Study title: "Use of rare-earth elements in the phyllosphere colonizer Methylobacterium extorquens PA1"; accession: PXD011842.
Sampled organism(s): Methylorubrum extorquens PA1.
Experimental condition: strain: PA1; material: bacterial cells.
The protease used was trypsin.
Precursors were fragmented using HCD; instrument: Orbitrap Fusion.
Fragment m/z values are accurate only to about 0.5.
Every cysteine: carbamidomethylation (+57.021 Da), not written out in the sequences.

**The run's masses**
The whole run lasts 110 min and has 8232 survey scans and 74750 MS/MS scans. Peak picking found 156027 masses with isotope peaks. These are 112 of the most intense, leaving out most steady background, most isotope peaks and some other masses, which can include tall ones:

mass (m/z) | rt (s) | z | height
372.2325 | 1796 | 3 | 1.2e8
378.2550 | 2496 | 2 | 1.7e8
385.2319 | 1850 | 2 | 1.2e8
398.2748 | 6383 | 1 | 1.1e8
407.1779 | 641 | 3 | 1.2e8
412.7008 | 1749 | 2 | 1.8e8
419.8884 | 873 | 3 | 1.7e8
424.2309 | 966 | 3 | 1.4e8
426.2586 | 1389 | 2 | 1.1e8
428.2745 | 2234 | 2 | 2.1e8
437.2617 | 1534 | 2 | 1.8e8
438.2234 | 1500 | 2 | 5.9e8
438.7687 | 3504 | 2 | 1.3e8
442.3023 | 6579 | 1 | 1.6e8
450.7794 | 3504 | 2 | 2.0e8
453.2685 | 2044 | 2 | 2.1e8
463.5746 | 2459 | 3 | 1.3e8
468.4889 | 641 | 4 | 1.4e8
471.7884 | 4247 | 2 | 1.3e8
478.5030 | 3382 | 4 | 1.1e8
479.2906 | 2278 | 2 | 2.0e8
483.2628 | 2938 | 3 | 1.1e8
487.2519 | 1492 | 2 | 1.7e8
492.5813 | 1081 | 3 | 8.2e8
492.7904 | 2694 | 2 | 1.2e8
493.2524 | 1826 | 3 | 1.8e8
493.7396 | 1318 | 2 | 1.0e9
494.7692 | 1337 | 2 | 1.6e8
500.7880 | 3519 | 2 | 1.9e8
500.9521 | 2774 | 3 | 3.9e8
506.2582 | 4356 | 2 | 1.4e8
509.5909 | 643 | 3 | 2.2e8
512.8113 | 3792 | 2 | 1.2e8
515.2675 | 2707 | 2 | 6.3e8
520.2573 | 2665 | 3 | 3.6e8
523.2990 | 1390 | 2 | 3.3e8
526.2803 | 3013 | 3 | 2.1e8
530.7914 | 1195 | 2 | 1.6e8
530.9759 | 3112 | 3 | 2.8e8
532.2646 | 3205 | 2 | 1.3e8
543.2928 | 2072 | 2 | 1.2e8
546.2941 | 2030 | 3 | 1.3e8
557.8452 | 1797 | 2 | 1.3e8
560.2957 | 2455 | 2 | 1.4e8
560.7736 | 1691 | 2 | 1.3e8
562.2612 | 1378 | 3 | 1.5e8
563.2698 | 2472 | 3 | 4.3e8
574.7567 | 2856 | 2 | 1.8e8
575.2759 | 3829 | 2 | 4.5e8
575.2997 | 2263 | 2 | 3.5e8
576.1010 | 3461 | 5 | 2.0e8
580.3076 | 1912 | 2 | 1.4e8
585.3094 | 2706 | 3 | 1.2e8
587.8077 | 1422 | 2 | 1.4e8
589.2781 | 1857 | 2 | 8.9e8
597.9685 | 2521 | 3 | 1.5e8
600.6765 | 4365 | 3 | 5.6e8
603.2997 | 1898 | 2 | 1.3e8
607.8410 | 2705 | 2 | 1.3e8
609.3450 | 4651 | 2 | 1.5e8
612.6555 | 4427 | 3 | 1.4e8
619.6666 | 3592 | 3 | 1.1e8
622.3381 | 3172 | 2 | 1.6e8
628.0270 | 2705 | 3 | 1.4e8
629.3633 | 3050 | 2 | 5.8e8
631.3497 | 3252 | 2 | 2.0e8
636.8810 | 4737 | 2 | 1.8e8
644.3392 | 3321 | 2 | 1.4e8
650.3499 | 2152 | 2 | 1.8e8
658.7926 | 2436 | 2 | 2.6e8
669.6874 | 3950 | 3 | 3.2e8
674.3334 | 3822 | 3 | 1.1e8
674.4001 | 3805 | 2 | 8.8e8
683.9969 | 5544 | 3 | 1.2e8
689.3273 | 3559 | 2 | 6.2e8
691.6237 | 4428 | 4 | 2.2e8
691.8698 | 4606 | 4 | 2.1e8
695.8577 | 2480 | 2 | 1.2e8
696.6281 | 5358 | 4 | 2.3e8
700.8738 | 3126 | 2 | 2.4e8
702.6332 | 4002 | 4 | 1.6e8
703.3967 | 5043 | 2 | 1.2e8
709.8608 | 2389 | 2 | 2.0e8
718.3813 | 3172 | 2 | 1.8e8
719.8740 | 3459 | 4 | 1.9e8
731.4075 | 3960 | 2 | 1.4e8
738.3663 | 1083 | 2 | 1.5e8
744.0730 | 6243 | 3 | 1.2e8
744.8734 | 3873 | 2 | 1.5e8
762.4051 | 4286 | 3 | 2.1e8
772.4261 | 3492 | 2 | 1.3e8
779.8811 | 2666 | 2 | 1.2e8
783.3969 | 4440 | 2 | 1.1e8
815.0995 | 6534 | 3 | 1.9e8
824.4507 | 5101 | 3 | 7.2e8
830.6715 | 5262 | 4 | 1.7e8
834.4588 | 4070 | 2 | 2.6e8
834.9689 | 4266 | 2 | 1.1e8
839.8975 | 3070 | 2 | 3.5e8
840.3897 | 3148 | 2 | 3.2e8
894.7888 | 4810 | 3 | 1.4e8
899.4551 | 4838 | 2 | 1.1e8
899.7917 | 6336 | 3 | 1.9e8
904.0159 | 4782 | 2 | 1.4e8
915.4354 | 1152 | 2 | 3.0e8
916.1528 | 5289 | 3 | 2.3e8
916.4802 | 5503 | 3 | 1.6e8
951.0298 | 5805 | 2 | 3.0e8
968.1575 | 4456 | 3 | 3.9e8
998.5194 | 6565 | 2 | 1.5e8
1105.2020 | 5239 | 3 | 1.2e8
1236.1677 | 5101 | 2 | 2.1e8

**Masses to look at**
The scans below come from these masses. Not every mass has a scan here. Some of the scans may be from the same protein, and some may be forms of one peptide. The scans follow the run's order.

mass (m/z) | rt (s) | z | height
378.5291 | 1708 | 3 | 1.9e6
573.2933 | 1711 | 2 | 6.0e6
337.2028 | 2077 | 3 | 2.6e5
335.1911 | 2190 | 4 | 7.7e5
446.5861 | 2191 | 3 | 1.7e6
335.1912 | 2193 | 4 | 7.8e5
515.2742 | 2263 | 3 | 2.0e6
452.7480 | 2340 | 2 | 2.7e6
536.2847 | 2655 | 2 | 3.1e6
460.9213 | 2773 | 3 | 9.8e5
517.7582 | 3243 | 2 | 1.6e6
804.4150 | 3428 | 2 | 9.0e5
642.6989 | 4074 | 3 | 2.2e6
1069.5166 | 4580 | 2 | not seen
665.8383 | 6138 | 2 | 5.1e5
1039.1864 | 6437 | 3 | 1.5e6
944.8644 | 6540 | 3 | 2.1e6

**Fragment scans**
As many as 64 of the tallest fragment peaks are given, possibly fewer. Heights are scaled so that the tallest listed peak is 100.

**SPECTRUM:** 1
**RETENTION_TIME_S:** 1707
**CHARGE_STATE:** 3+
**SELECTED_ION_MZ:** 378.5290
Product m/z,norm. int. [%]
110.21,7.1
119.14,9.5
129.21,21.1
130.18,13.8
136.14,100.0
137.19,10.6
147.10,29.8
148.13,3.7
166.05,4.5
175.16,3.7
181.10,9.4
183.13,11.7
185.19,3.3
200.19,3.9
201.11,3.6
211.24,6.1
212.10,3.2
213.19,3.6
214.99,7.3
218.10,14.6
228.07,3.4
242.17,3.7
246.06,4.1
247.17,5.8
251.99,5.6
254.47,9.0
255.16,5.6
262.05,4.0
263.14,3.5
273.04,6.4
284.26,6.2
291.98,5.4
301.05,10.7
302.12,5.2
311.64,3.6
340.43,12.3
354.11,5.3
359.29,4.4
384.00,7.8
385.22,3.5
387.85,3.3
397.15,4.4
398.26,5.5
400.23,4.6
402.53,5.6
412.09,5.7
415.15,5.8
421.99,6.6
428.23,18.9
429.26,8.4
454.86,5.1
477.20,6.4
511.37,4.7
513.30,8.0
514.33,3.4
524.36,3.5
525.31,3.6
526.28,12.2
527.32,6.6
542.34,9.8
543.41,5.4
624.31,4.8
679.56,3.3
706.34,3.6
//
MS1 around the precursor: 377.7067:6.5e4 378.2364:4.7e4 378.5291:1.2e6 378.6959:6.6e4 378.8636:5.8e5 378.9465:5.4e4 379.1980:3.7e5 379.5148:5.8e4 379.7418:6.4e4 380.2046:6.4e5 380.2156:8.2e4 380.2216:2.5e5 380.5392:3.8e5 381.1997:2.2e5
Peptide matches: {"YQYHNPLAK": "99%"}
Protein: Uncharacterized protein (KEC54_12935, A0AAX3WPG5, Methylorubrum extorquens)
Explained peaks:
y1-H2O	129.21
imm Y	136.14
y1	147.10
y2	218.10
b2	291.98
y6²⁺	340.43
y4	428.23
y5	542.34
b5	706.34

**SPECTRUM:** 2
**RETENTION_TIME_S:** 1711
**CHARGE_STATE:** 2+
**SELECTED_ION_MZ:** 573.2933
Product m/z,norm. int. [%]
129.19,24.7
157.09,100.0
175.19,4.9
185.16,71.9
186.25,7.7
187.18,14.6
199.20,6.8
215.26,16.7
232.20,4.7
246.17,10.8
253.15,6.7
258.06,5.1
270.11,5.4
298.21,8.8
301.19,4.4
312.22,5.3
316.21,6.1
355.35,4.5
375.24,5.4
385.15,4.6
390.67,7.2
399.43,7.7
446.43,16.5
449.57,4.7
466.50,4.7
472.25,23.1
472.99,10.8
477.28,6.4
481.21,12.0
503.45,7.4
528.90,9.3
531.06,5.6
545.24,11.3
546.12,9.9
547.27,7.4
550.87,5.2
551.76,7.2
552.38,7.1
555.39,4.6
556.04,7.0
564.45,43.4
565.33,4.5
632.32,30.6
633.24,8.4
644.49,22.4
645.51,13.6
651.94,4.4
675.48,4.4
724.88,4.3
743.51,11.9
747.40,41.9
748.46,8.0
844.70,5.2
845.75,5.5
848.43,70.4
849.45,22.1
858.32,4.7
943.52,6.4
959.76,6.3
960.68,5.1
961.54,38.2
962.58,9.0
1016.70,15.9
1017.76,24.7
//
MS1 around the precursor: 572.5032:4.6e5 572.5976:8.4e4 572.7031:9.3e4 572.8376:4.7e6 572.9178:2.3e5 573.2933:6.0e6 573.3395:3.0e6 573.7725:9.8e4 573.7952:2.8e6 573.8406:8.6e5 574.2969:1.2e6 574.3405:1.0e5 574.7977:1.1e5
Peptide matches: {"AILTDEQEAR": "99%"}
Protein: Uncharacterized protein (KEC54_12935, A0AAX3WPG5, Methylorubrum extorquens)
Explained peaks:
a2	157.09
y1	175.19
b2	185.16
y2	246.17
b3	298.21
y3	375.24
b4	399.43
y8-H2O²⁺	472.25
y8²⁺	481.21
y9-H2O²⁺	528.90
p-H2O²⁺	564.45
y5	632.32
y5 isotope	633.24
y6	747.40
y6 isotope	748.46
y7	848.43
y7 isotope	849.45
y8	961.54
y8 isotope	962.58

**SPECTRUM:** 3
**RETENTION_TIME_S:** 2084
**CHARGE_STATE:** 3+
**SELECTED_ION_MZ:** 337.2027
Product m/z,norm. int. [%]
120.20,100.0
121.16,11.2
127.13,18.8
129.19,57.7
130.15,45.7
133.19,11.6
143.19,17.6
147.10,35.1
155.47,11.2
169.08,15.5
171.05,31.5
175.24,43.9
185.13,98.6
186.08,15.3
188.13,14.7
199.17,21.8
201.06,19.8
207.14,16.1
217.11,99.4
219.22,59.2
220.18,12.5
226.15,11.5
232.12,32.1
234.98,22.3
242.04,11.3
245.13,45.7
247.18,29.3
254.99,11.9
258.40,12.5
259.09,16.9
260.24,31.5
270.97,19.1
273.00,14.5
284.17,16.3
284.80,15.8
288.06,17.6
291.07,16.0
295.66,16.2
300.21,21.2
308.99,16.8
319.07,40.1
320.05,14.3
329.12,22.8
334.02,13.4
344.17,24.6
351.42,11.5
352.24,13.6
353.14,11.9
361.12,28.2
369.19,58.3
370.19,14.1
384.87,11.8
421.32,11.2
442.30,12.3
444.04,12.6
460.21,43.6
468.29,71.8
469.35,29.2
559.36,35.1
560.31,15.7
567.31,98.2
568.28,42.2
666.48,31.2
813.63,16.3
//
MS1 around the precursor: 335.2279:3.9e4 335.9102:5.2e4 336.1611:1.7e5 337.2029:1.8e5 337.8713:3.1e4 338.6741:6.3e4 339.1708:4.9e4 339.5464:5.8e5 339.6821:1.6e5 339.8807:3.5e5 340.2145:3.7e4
Peptide matches: {"VPFVVVHGR": "99%"}
Protein: Precorrin-8X methylmutase (Precorrin isomerase) (HBA synthase) (cobH, A0A2N9AV27, Methylorubrum extorquens)
Explained peaks:
imm F	120.20
a2	169.08
y1	175.24
y3²⁺	185.13
y2	232.12
y4²⁺	234.98
y5²⁺	284.17
y6²⁺	334.02
b3	344.17
y3	369.19
y3 isotope	370.19
y4	468.29
y4 isotope	469.35
y5	567.31
y5 isotope	568.28
y6	666.48

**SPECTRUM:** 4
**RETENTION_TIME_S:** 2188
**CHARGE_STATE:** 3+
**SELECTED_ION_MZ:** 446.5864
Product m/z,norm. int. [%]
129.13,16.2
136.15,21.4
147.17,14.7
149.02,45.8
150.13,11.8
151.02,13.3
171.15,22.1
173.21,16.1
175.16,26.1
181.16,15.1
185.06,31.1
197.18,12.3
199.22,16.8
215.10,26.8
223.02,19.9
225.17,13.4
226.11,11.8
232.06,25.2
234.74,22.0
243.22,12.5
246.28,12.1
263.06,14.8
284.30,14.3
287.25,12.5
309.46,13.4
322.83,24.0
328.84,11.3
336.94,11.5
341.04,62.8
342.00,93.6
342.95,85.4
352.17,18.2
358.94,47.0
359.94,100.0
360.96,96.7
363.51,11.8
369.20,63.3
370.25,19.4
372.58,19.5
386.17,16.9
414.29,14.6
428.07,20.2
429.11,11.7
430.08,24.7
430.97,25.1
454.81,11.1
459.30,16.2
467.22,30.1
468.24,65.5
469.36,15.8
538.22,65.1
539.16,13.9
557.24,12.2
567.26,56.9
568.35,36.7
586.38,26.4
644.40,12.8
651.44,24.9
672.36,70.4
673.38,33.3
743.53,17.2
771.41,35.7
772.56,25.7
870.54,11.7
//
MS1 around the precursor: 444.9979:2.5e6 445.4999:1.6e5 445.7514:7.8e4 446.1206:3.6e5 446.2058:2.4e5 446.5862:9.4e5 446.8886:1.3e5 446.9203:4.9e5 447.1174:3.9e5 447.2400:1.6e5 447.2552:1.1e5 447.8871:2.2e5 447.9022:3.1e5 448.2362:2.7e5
Compared with scan 3, the neutral mass is about 328.15 Da heavier. The peaks in common include scan 3's y1, y2, y3, y3²⁺, y4, y4²⁺, y5 and y5²⁺. Shifted by that mass: scan 3's b3 to 672.36 (b6 here).
Peptide matches: {"DGRVPFVVVHGR": "99%"}
Protein: Precorrin-8X methylmutase (Precorrin isomerase) (HBA synthase) (cobH, A0A2N9AV27, Methylorubrum extorquens)
Explained peaks:
y1	175.16
y3²⁺	185.06
y2-NH3 or b4²⁺	215.10
y2	232.06
y4²⁺	234.74
y5²⁺	284.30
b6²⁺	336.94
y3-NH3	352.17
y3	369.20
y3 isotope	370.25
b7²⁺	386.17
y4	468.24
y4 isotope	469.36
y5	567.26
b6	672.36
b6 isotope	673.38
b7	771.41
b8	870.54

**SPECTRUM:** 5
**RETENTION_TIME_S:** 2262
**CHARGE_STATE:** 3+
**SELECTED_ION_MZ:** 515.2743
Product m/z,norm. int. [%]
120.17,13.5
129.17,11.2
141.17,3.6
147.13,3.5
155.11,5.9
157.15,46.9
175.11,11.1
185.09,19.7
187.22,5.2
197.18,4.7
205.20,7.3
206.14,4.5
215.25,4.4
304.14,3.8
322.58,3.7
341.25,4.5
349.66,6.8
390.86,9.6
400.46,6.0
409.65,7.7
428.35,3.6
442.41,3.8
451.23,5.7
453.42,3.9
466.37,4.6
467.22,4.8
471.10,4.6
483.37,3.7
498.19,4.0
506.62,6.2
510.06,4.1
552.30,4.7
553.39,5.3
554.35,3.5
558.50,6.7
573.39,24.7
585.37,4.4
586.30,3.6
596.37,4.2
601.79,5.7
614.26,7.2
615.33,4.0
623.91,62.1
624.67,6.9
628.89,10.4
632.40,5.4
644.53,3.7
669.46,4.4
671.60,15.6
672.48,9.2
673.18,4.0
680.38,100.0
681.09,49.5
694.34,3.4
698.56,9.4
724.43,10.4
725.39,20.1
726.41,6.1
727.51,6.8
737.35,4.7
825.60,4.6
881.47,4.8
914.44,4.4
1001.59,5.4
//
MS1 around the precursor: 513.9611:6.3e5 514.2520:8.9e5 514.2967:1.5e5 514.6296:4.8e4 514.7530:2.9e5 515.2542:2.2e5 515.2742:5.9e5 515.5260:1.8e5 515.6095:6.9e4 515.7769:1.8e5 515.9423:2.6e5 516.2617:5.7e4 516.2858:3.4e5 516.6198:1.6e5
Compared with scan 2, the neutral mass is about 398.23 Da heavier. Shared peaks include that scan's b2 and y1. Shifted by that mass, divided by the ion's charge: scan 2's y8²⁺ to 680.38 (y11²⁺ here).
Peptide matches: {"AILTDEQEARLER": "99%"}
Protein: Uncharacterized protein (KEC54_12935, A0AAX3WPG5, Methylorubrum extorquens)
Explained peaks:
a2 or y1-H2O	157.15
y1	175.11
b2	185.09
y2	304.14
y4 or y9²⁺	573.39
y10²⁺	623.91
y11-H2O²⁺	671.60
y11²⁺	680.38

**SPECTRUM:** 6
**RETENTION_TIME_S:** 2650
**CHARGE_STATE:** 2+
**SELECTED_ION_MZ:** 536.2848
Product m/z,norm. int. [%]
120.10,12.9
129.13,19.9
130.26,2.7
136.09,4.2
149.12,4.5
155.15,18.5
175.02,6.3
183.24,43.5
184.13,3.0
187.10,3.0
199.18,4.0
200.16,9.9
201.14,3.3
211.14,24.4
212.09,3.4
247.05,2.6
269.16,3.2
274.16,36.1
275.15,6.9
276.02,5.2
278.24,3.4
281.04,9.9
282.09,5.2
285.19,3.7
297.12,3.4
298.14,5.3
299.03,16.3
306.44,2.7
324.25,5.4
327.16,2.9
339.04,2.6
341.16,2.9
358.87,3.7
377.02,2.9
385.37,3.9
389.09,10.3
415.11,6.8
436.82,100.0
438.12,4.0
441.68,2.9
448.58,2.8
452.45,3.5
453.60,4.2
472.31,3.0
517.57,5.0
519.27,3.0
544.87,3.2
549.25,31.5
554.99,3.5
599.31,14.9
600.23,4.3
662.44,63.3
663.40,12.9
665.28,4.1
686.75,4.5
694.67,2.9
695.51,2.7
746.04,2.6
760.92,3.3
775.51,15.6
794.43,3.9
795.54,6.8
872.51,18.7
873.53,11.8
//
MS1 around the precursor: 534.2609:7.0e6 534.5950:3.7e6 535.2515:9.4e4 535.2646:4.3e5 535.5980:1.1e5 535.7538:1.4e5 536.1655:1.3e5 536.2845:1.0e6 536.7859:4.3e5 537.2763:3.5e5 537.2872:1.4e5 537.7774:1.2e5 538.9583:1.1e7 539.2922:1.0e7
Peptide matches: {"AGAPILCDVR": "99%"}
Protein: Precorrin-8X methylmutase (Precorrin isomerase) (HBA synthase) (cobH, A0A2N9AV27, Methylorubrum extorquens)
Explained peaks:
b2	129.13
y1	175.02
b3	200.16
a4	269.16
y2	274.16
b4	297.12
y3	389.09
y7²⁺	436.82
y4	549.25
y5	662.44
y5 isotope	663.40
b7-H2O	665.28
y6	775.51
y7	872.51
y7 isotope	873.53

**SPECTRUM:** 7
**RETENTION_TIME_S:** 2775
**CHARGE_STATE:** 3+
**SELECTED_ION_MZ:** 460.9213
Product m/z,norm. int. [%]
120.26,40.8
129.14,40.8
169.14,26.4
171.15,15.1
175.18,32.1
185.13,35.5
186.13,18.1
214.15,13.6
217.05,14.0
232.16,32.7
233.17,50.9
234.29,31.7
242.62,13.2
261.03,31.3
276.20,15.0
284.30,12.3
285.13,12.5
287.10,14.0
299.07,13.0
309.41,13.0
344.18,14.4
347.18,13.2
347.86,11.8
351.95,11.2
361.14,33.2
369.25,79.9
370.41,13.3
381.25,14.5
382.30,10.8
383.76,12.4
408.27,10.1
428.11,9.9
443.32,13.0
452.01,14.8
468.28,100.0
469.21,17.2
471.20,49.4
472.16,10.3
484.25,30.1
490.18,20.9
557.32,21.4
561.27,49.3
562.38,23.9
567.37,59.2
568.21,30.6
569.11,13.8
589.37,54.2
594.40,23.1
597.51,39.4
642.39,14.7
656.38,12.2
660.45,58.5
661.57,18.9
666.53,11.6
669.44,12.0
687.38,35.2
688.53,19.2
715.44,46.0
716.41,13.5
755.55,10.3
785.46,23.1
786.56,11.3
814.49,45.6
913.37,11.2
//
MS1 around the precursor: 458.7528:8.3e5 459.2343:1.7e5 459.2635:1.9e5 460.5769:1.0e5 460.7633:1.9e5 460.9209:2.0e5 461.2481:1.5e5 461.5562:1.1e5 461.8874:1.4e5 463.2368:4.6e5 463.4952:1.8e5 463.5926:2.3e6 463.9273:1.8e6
Peptide matches: unassigned

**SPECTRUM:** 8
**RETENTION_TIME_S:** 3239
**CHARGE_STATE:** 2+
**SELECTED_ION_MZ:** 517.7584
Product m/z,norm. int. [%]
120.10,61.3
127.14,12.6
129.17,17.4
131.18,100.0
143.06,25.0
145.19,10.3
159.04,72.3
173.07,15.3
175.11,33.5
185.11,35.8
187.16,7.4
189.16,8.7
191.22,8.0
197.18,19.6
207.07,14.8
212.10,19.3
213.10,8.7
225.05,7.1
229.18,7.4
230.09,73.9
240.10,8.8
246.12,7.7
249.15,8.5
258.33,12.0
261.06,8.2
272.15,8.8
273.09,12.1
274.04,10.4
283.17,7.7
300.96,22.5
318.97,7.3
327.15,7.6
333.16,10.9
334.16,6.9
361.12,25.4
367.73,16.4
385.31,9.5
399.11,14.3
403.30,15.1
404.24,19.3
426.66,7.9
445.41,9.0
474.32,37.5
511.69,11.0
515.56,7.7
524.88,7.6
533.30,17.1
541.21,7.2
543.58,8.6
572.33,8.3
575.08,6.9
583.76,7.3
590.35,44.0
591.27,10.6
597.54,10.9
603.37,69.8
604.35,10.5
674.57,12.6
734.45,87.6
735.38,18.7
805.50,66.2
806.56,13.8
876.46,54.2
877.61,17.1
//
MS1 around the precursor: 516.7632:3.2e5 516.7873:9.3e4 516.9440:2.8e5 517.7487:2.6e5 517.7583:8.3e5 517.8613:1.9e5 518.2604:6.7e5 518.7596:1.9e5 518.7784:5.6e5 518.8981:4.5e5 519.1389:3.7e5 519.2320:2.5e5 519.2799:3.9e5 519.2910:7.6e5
Peptide matches: {"SAAAMELWR": "99%"}
Protein: Precorrin-8X methylmutase (Precorrin isomerase) (HBA synthase) (cobH, A0A2N9AV27, Methylorubrum extorquens)
Explained peaks:
a2	131.18
y1	175.11
b3-H2O	212.10
b3	230.09
b4-H2O	283.17
y2	361.12
y5²⁺	367.73
y6²⁺	403.30
a5	404.24
y3	474.32
y4	603.37
y4 isotope	604.35
y5	734.45
y5 isotope	735.38
y6	805.50
y6 isotope	806.56
y7	876.46
y7 isotope	877.61

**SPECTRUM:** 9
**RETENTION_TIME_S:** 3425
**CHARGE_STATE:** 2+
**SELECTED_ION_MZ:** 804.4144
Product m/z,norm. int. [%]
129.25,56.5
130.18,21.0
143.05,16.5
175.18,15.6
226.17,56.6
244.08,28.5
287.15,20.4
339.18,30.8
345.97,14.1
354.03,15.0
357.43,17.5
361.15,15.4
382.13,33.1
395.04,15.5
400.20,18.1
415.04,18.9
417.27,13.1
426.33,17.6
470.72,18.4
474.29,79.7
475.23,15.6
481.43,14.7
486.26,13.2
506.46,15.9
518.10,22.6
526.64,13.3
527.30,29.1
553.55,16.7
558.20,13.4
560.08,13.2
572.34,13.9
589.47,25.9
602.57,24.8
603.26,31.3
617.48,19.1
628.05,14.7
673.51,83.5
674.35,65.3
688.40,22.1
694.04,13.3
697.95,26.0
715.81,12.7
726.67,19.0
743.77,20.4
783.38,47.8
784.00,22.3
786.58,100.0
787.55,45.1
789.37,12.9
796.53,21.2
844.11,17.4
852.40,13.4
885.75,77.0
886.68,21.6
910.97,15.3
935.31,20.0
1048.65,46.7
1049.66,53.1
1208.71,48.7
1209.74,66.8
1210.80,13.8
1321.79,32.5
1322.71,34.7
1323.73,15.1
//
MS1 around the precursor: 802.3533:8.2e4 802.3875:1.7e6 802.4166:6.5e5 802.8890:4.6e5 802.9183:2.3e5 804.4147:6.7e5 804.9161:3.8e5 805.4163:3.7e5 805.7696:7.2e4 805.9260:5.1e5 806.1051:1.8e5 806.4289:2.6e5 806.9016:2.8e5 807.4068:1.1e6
Peptide matches: {"DK(+43.01)LCYVIAQPTTR": "75%", "(+43.01)-DKLCYVIAQPTTR": "15%"}
Protein: Invasion associated locus b family protein (KEC54_18135, A0AAX3WA76, Methylorubrum extorquens)
Explained peaks for the leading candidate:
y1	175.18
b2	287.15
b3	400.20
y4	474.29
y4 isotope	475.23
y5	602.57
y6	673.51
y7	786.58
y7 isotope	787.55
y8	885.75
y8 isotope	886.68
y9	1048.65
y10	1208.71
y11	1321.79

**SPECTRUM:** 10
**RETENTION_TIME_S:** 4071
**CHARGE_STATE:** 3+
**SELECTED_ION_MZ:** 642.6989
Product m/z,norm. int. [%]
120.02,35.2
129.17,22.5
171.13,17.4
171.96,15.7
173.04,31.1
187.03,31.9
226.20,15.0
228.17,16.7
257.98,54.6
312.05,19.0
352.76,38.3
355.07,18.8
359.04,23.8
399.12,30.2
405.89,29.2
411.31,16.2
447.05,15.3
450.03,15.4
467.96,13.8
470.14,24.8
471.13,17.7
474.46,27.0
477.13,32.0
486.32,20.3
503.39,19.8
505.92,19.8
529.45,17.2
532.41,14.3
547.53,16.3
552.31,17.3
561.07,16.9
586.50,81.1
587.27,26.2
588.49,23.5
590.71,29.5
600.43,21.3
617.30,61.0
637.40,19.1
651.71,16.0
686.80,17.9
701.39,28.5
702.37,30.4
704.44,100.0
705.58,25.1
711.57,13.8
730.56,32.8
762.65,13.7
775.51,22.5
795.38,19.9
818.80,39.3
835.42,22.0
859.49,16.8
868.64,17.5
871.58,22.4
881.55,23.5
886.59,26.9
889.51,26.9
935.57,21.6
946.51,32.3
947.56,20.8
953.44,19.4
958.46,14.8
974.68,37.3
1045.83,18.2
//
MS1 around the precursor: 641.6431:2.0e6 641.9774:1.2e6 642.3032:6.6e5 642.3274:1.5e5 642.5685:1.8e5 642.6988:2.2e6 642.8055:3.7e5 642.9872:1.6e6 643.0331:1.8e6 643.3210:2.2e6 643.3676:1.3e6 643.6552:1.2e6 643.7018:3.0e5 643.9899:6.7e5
Peptide matches: {"EKLPGSVVAVGNAPTALFR": "99%"}
Protein: Precorrin-8X methylmutase (Precorrin isomerase) (HBA synthase) (cobH, A0A2N9AV27, Methylorubrum extorquens)
Explained peaks:
imm F	120.02
b2	257.98
y6²⁺	352.76
b8²⁺	405.89
y14²⁺	701.39
y6	704.44
y6 isotope	705.58
y7	775.51
y17²⁺	835.42
y8-H2O	871.58
b9	881.55
y8	889.51
y9	946.51
y9 isotope	947.56

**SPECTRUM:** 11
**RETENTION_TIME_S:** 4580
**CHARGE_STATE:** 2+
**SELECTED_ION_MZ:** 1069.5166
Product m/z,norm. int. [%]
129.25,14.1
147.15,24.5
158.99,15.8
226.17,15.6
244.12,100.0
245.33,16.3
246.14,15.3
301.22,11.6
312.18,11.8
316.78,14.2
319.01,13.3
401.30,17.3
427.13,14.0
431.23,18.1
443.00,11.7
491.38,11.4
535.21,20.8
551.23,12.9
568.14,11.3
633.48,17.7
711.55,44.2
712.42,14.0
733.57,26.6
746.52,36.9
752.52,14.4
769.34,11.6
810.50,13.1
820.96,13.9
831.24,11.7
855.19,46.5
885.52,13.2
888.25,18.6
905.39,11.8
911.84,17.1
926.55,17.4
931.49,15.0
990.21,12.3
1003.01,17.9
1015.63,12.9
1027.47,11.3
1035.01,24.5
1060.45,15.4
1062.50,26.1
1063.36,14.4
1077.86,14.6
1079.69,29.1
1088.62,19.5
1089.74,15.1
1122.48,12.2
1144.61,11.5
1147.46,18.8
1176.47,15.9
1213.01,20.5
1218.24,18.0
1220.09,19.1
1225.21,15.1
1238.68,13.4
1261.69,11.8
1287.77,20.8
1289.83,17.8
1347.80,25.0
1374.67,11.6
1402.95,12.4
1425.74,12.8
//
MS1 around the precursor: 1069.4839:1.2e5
Peptide matches: {"AFSLEWDEAYDVPRVDPK picked at isotope +1": "65%", "something else": "35%"}
Protein: Uncharacterized protein (KEC54_12935, A0AAX3WPG5, Methylorubrum extorquens), if the peptide is right
Explained peaks:
y1	147.15
imm W	158.99
y2-H2O	226.17
y2	244.12
b4-H2O	401.30
y6	711.55
y6 isotope	712.42
y7	810.50
y9	1088.62
y9 isotope	1089.74

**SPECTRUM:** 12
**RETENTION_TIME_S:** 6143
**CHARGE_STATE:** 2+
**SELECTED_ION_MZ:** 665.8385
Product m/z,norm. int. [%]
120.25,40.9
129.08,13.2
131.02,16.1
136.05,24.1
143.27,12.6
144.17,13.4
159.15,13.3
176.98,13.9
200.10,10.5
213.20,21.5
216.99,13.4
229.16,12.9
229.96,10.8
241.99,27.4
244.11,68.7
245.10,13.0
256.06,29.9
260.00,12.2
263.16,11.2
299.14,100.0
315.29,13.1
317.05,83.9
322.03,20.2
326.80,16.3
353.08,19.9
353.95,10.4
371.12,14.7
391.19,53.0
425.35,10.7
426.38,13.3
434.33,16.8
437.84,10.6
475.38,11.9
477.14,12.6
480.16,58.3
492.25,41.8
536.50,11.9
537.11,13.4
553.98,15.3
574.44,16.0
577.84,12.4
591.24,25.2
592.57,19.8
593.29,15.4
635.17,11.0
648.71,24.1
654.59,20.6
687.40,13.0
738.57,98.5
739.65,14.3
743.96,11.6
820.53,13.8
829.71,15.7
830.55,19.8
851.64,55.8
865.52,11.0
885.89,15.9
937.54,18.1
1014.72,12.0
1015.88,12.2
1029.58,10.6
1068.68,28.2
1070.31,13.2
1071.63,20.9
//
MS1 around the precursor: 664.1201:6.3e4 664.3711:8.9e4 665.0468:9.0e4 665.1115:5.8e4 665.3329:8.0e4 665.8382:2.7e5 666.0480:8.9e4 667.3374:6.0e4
Peptide matches: {"(+43.01)-DTGYLFVTFPK": "90%"}
Protein: Invasion associated locus b family protein (KEC54_18135, A0AAX3WA76, Methylorubrum extorquens)
Explained peaks:
imm F	120.25
y1-H2O	129.08
a1	131.02
imm Y	136.05
b1	159.15
b2-H2O	241.99
y2	244.11
b2	260.00
b3-H2O	299.14
b3	317.05
y3	391.19
y7²⁺	426.38
b4	480.16
y4	492.25
y9²⁺	536.50
y5	591.24
b5	593.29
y6	738.57
y6 isotope	739.65
y7	851.64
y9	1071.63

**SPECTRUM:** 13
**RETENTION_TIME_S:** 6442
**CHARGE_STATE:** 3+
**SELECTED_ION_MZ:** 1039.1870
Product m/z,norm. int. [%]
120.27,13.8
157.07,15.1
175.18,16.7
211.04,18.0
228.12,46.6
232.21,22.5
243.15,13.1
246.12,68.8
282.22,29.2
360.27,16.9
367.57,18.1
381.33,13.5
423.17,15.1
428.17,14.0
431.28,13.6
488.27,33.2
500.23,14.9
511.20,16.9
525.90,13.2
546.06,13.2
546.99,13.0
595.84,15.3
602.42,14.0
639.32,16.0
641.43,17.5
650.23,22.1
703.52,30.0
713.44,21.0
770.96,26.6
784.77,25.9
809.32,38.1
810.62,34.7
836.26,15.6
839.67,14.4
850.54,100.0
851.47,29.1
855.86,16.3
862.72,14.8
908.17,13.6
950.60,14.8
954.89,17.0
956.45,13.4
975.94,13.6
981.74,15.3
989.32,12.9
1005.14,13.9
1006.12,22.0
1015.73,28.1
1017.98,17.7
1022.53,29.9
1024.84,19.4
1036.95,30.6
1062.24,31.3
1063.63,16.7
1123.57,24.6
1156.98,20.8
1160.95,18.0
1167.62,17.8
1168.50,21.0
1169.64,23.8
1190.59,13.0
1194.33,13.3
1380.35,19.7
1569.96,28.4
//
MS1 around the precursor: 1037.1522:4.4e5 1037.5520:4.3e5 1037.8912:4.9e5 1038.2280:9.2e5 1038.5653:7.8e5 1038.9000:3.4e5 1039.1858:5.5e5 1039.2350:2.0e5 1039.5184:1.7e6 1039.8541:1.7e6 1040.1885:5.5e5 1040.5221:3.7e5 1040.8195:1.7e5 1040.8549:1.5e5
Peptide matches: {"SSALPPGMQQAVPLAVFGDWNVFTNGAQGR": "90%"}
Protein: Invasion associated locus b family protein (KEC54_18135, A0AAX3WA76, Methylorubrum extorquens)
Explained peaks:
imm F	120.27
b2-H2O or y1-H2O	157.07
y1	175.18
b3-H2O	228.12
y2	232.21
b3	246.12
y3	360.27
y4	431.28
y5	488.27
y6	602.42
y7	703.52
a8	713.44
y8	850.54
y19-H2O²⁺	1015.73
y19²⁺	1024.84
y10	1063.63
b12	1167.62

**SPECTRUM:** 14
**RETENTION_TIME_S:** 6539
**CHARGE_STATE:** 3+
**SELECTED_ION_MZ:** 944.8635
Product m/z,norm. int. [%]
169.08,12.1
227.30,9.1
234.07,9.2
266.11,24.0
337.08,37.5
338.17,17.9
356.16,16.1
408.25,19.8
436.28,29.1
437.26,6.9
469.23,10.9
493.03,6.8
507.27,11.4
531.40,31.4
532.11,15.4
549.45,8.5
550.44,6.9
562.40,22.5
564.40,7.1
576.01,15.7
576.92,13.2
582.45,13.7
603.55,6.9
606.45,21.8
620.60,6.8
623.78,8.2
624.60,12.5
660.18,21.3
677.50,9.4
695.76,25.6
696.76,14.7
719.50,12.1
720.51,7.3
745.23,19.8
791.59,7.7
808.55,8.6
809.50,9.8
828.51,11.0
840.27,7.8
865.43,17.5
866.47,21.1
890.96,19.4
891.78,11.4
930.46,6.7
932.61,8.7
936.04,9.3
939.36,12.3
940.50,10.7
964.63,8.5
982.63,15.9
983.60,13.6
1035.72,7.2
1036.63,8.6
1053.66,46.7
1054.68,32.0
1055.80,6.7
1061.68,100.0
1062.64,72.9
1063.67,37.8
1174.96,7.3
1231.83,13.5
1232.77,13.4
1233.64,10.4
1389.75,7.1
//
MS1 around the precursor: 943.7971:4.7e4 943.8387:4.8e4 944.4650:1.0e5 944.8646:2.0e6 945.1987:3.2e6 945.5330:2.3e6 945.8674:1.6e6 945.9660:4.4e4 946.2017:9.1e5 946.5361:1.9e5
Peptide matches: {"LLELLDEGVAPPAAVIGIPVGFVGAAESK": "99%"}
Protein: Precorrin-8X methylmutase (Precorrin isomerase) (HBA synthase) (cobH, A0A2N9AV27, Methylorubrum extorquens)
Explained peaks:
b2	227.30
y2	234.07
b3	356.16
b4	469.23
y11²⁺	531.40
y6	562.40
b5-H2O	564.40
b11²⁺	576.01
b5	582.45
b12²⁺	624.60
b14²⁺	695.76
b15²⁺	745.23
y8-NH3	791.59
y8 or b7-H2O	808.55
y9	865.43
y19²⁺	890.96
y10 or b9-H2O	964.63
b9	982.63
b10-H2O	1035.72
b10	1053.66
b10 isotope	1054.68
y11	1061.68
y11 isotope	1062.64
y13	1231.83
b14	1389.75

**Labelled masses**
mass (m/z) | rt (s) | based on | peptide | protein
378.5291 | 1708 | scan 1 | YQYHNPLAK | Uncharacterized protein (A0AAX3WPG5)
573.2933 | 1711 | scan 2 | AILTDEQEAR | Uncharacterized protein (A0AAX3WPG5)
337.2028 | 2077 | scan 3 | VPFVVVHGR | cobH
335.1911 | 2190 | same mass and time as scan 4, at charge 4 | DGRVPFVVVHGR | cobH
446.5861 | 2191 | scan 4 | DGRVPFVVVHGR | cobH
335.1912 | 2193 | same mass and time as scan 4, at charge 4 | DGRVPFVVVHGR | cobH
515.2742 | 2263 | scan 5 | AILTDEQEARLER | Uncharacterized protein (A0AAX3WPG5)
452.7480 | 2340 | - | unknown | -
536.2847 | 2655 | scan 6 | AGAPILCDVR | cobH
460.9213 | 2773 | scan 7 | unknown | -
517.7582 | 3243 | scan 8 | SAAAMELWR | cobH
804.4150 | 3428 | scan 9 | DK(+43.01)LCYVIAQPTTR (site uncertain) | Invasion associated locus b family protein (A0AAX3WA76)
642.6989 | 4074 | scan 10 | EKLPGSVVAVGNAPTALFR | cobH
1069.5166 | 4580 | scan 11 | AFSLEWDEAYDVPRVDPK picked at isotope +1 (uncertain) | Uncharacterized protein (A0AAX3WPG5), if the peptide is right
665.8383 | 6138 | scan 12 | (+43.01)-DTGYLFVTFPK | Invasion associated locus b family protein (A0AAX3WA76)
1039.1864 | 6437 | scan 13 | SSALPPGMQQAVPLAVFGDWNVFTNGAQGR | Invasion associated locus b family protein (A0AAX3WA76)
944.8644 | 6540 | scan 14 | LLELLDEGVAPPAAVIGIPVGFVGAAESK | cobH

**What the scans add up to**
- Scans 1, 2 and 5: 3 peptides of Uncharacterized protein (KEC54_12935, A0AAX3WPG5, Methylorubrum extorquens). These scans cover residues 84-92 and 174-186 of its 221 residues. Scan 11 may belong here too.
- Scans 3, 4, 6, 8, 10 and 14: 6 peptides of Precorrin-8X methylmutase (Precorrin isomerase) (HBA synthase) (cobH, A0A2N9AV27, Methylorubrum extorquens). These scans cover residues 71-80, 118-174 and 180-191 of its 210 residues.
- Scans 9, 12 and 13: 3 peptides of Invasion associated locus b family protein (KEC54_18135, A0AAX3WA76, Methylorubrum extorquens). These scans cover residues 62-104 and 112-122 of its 227 residues.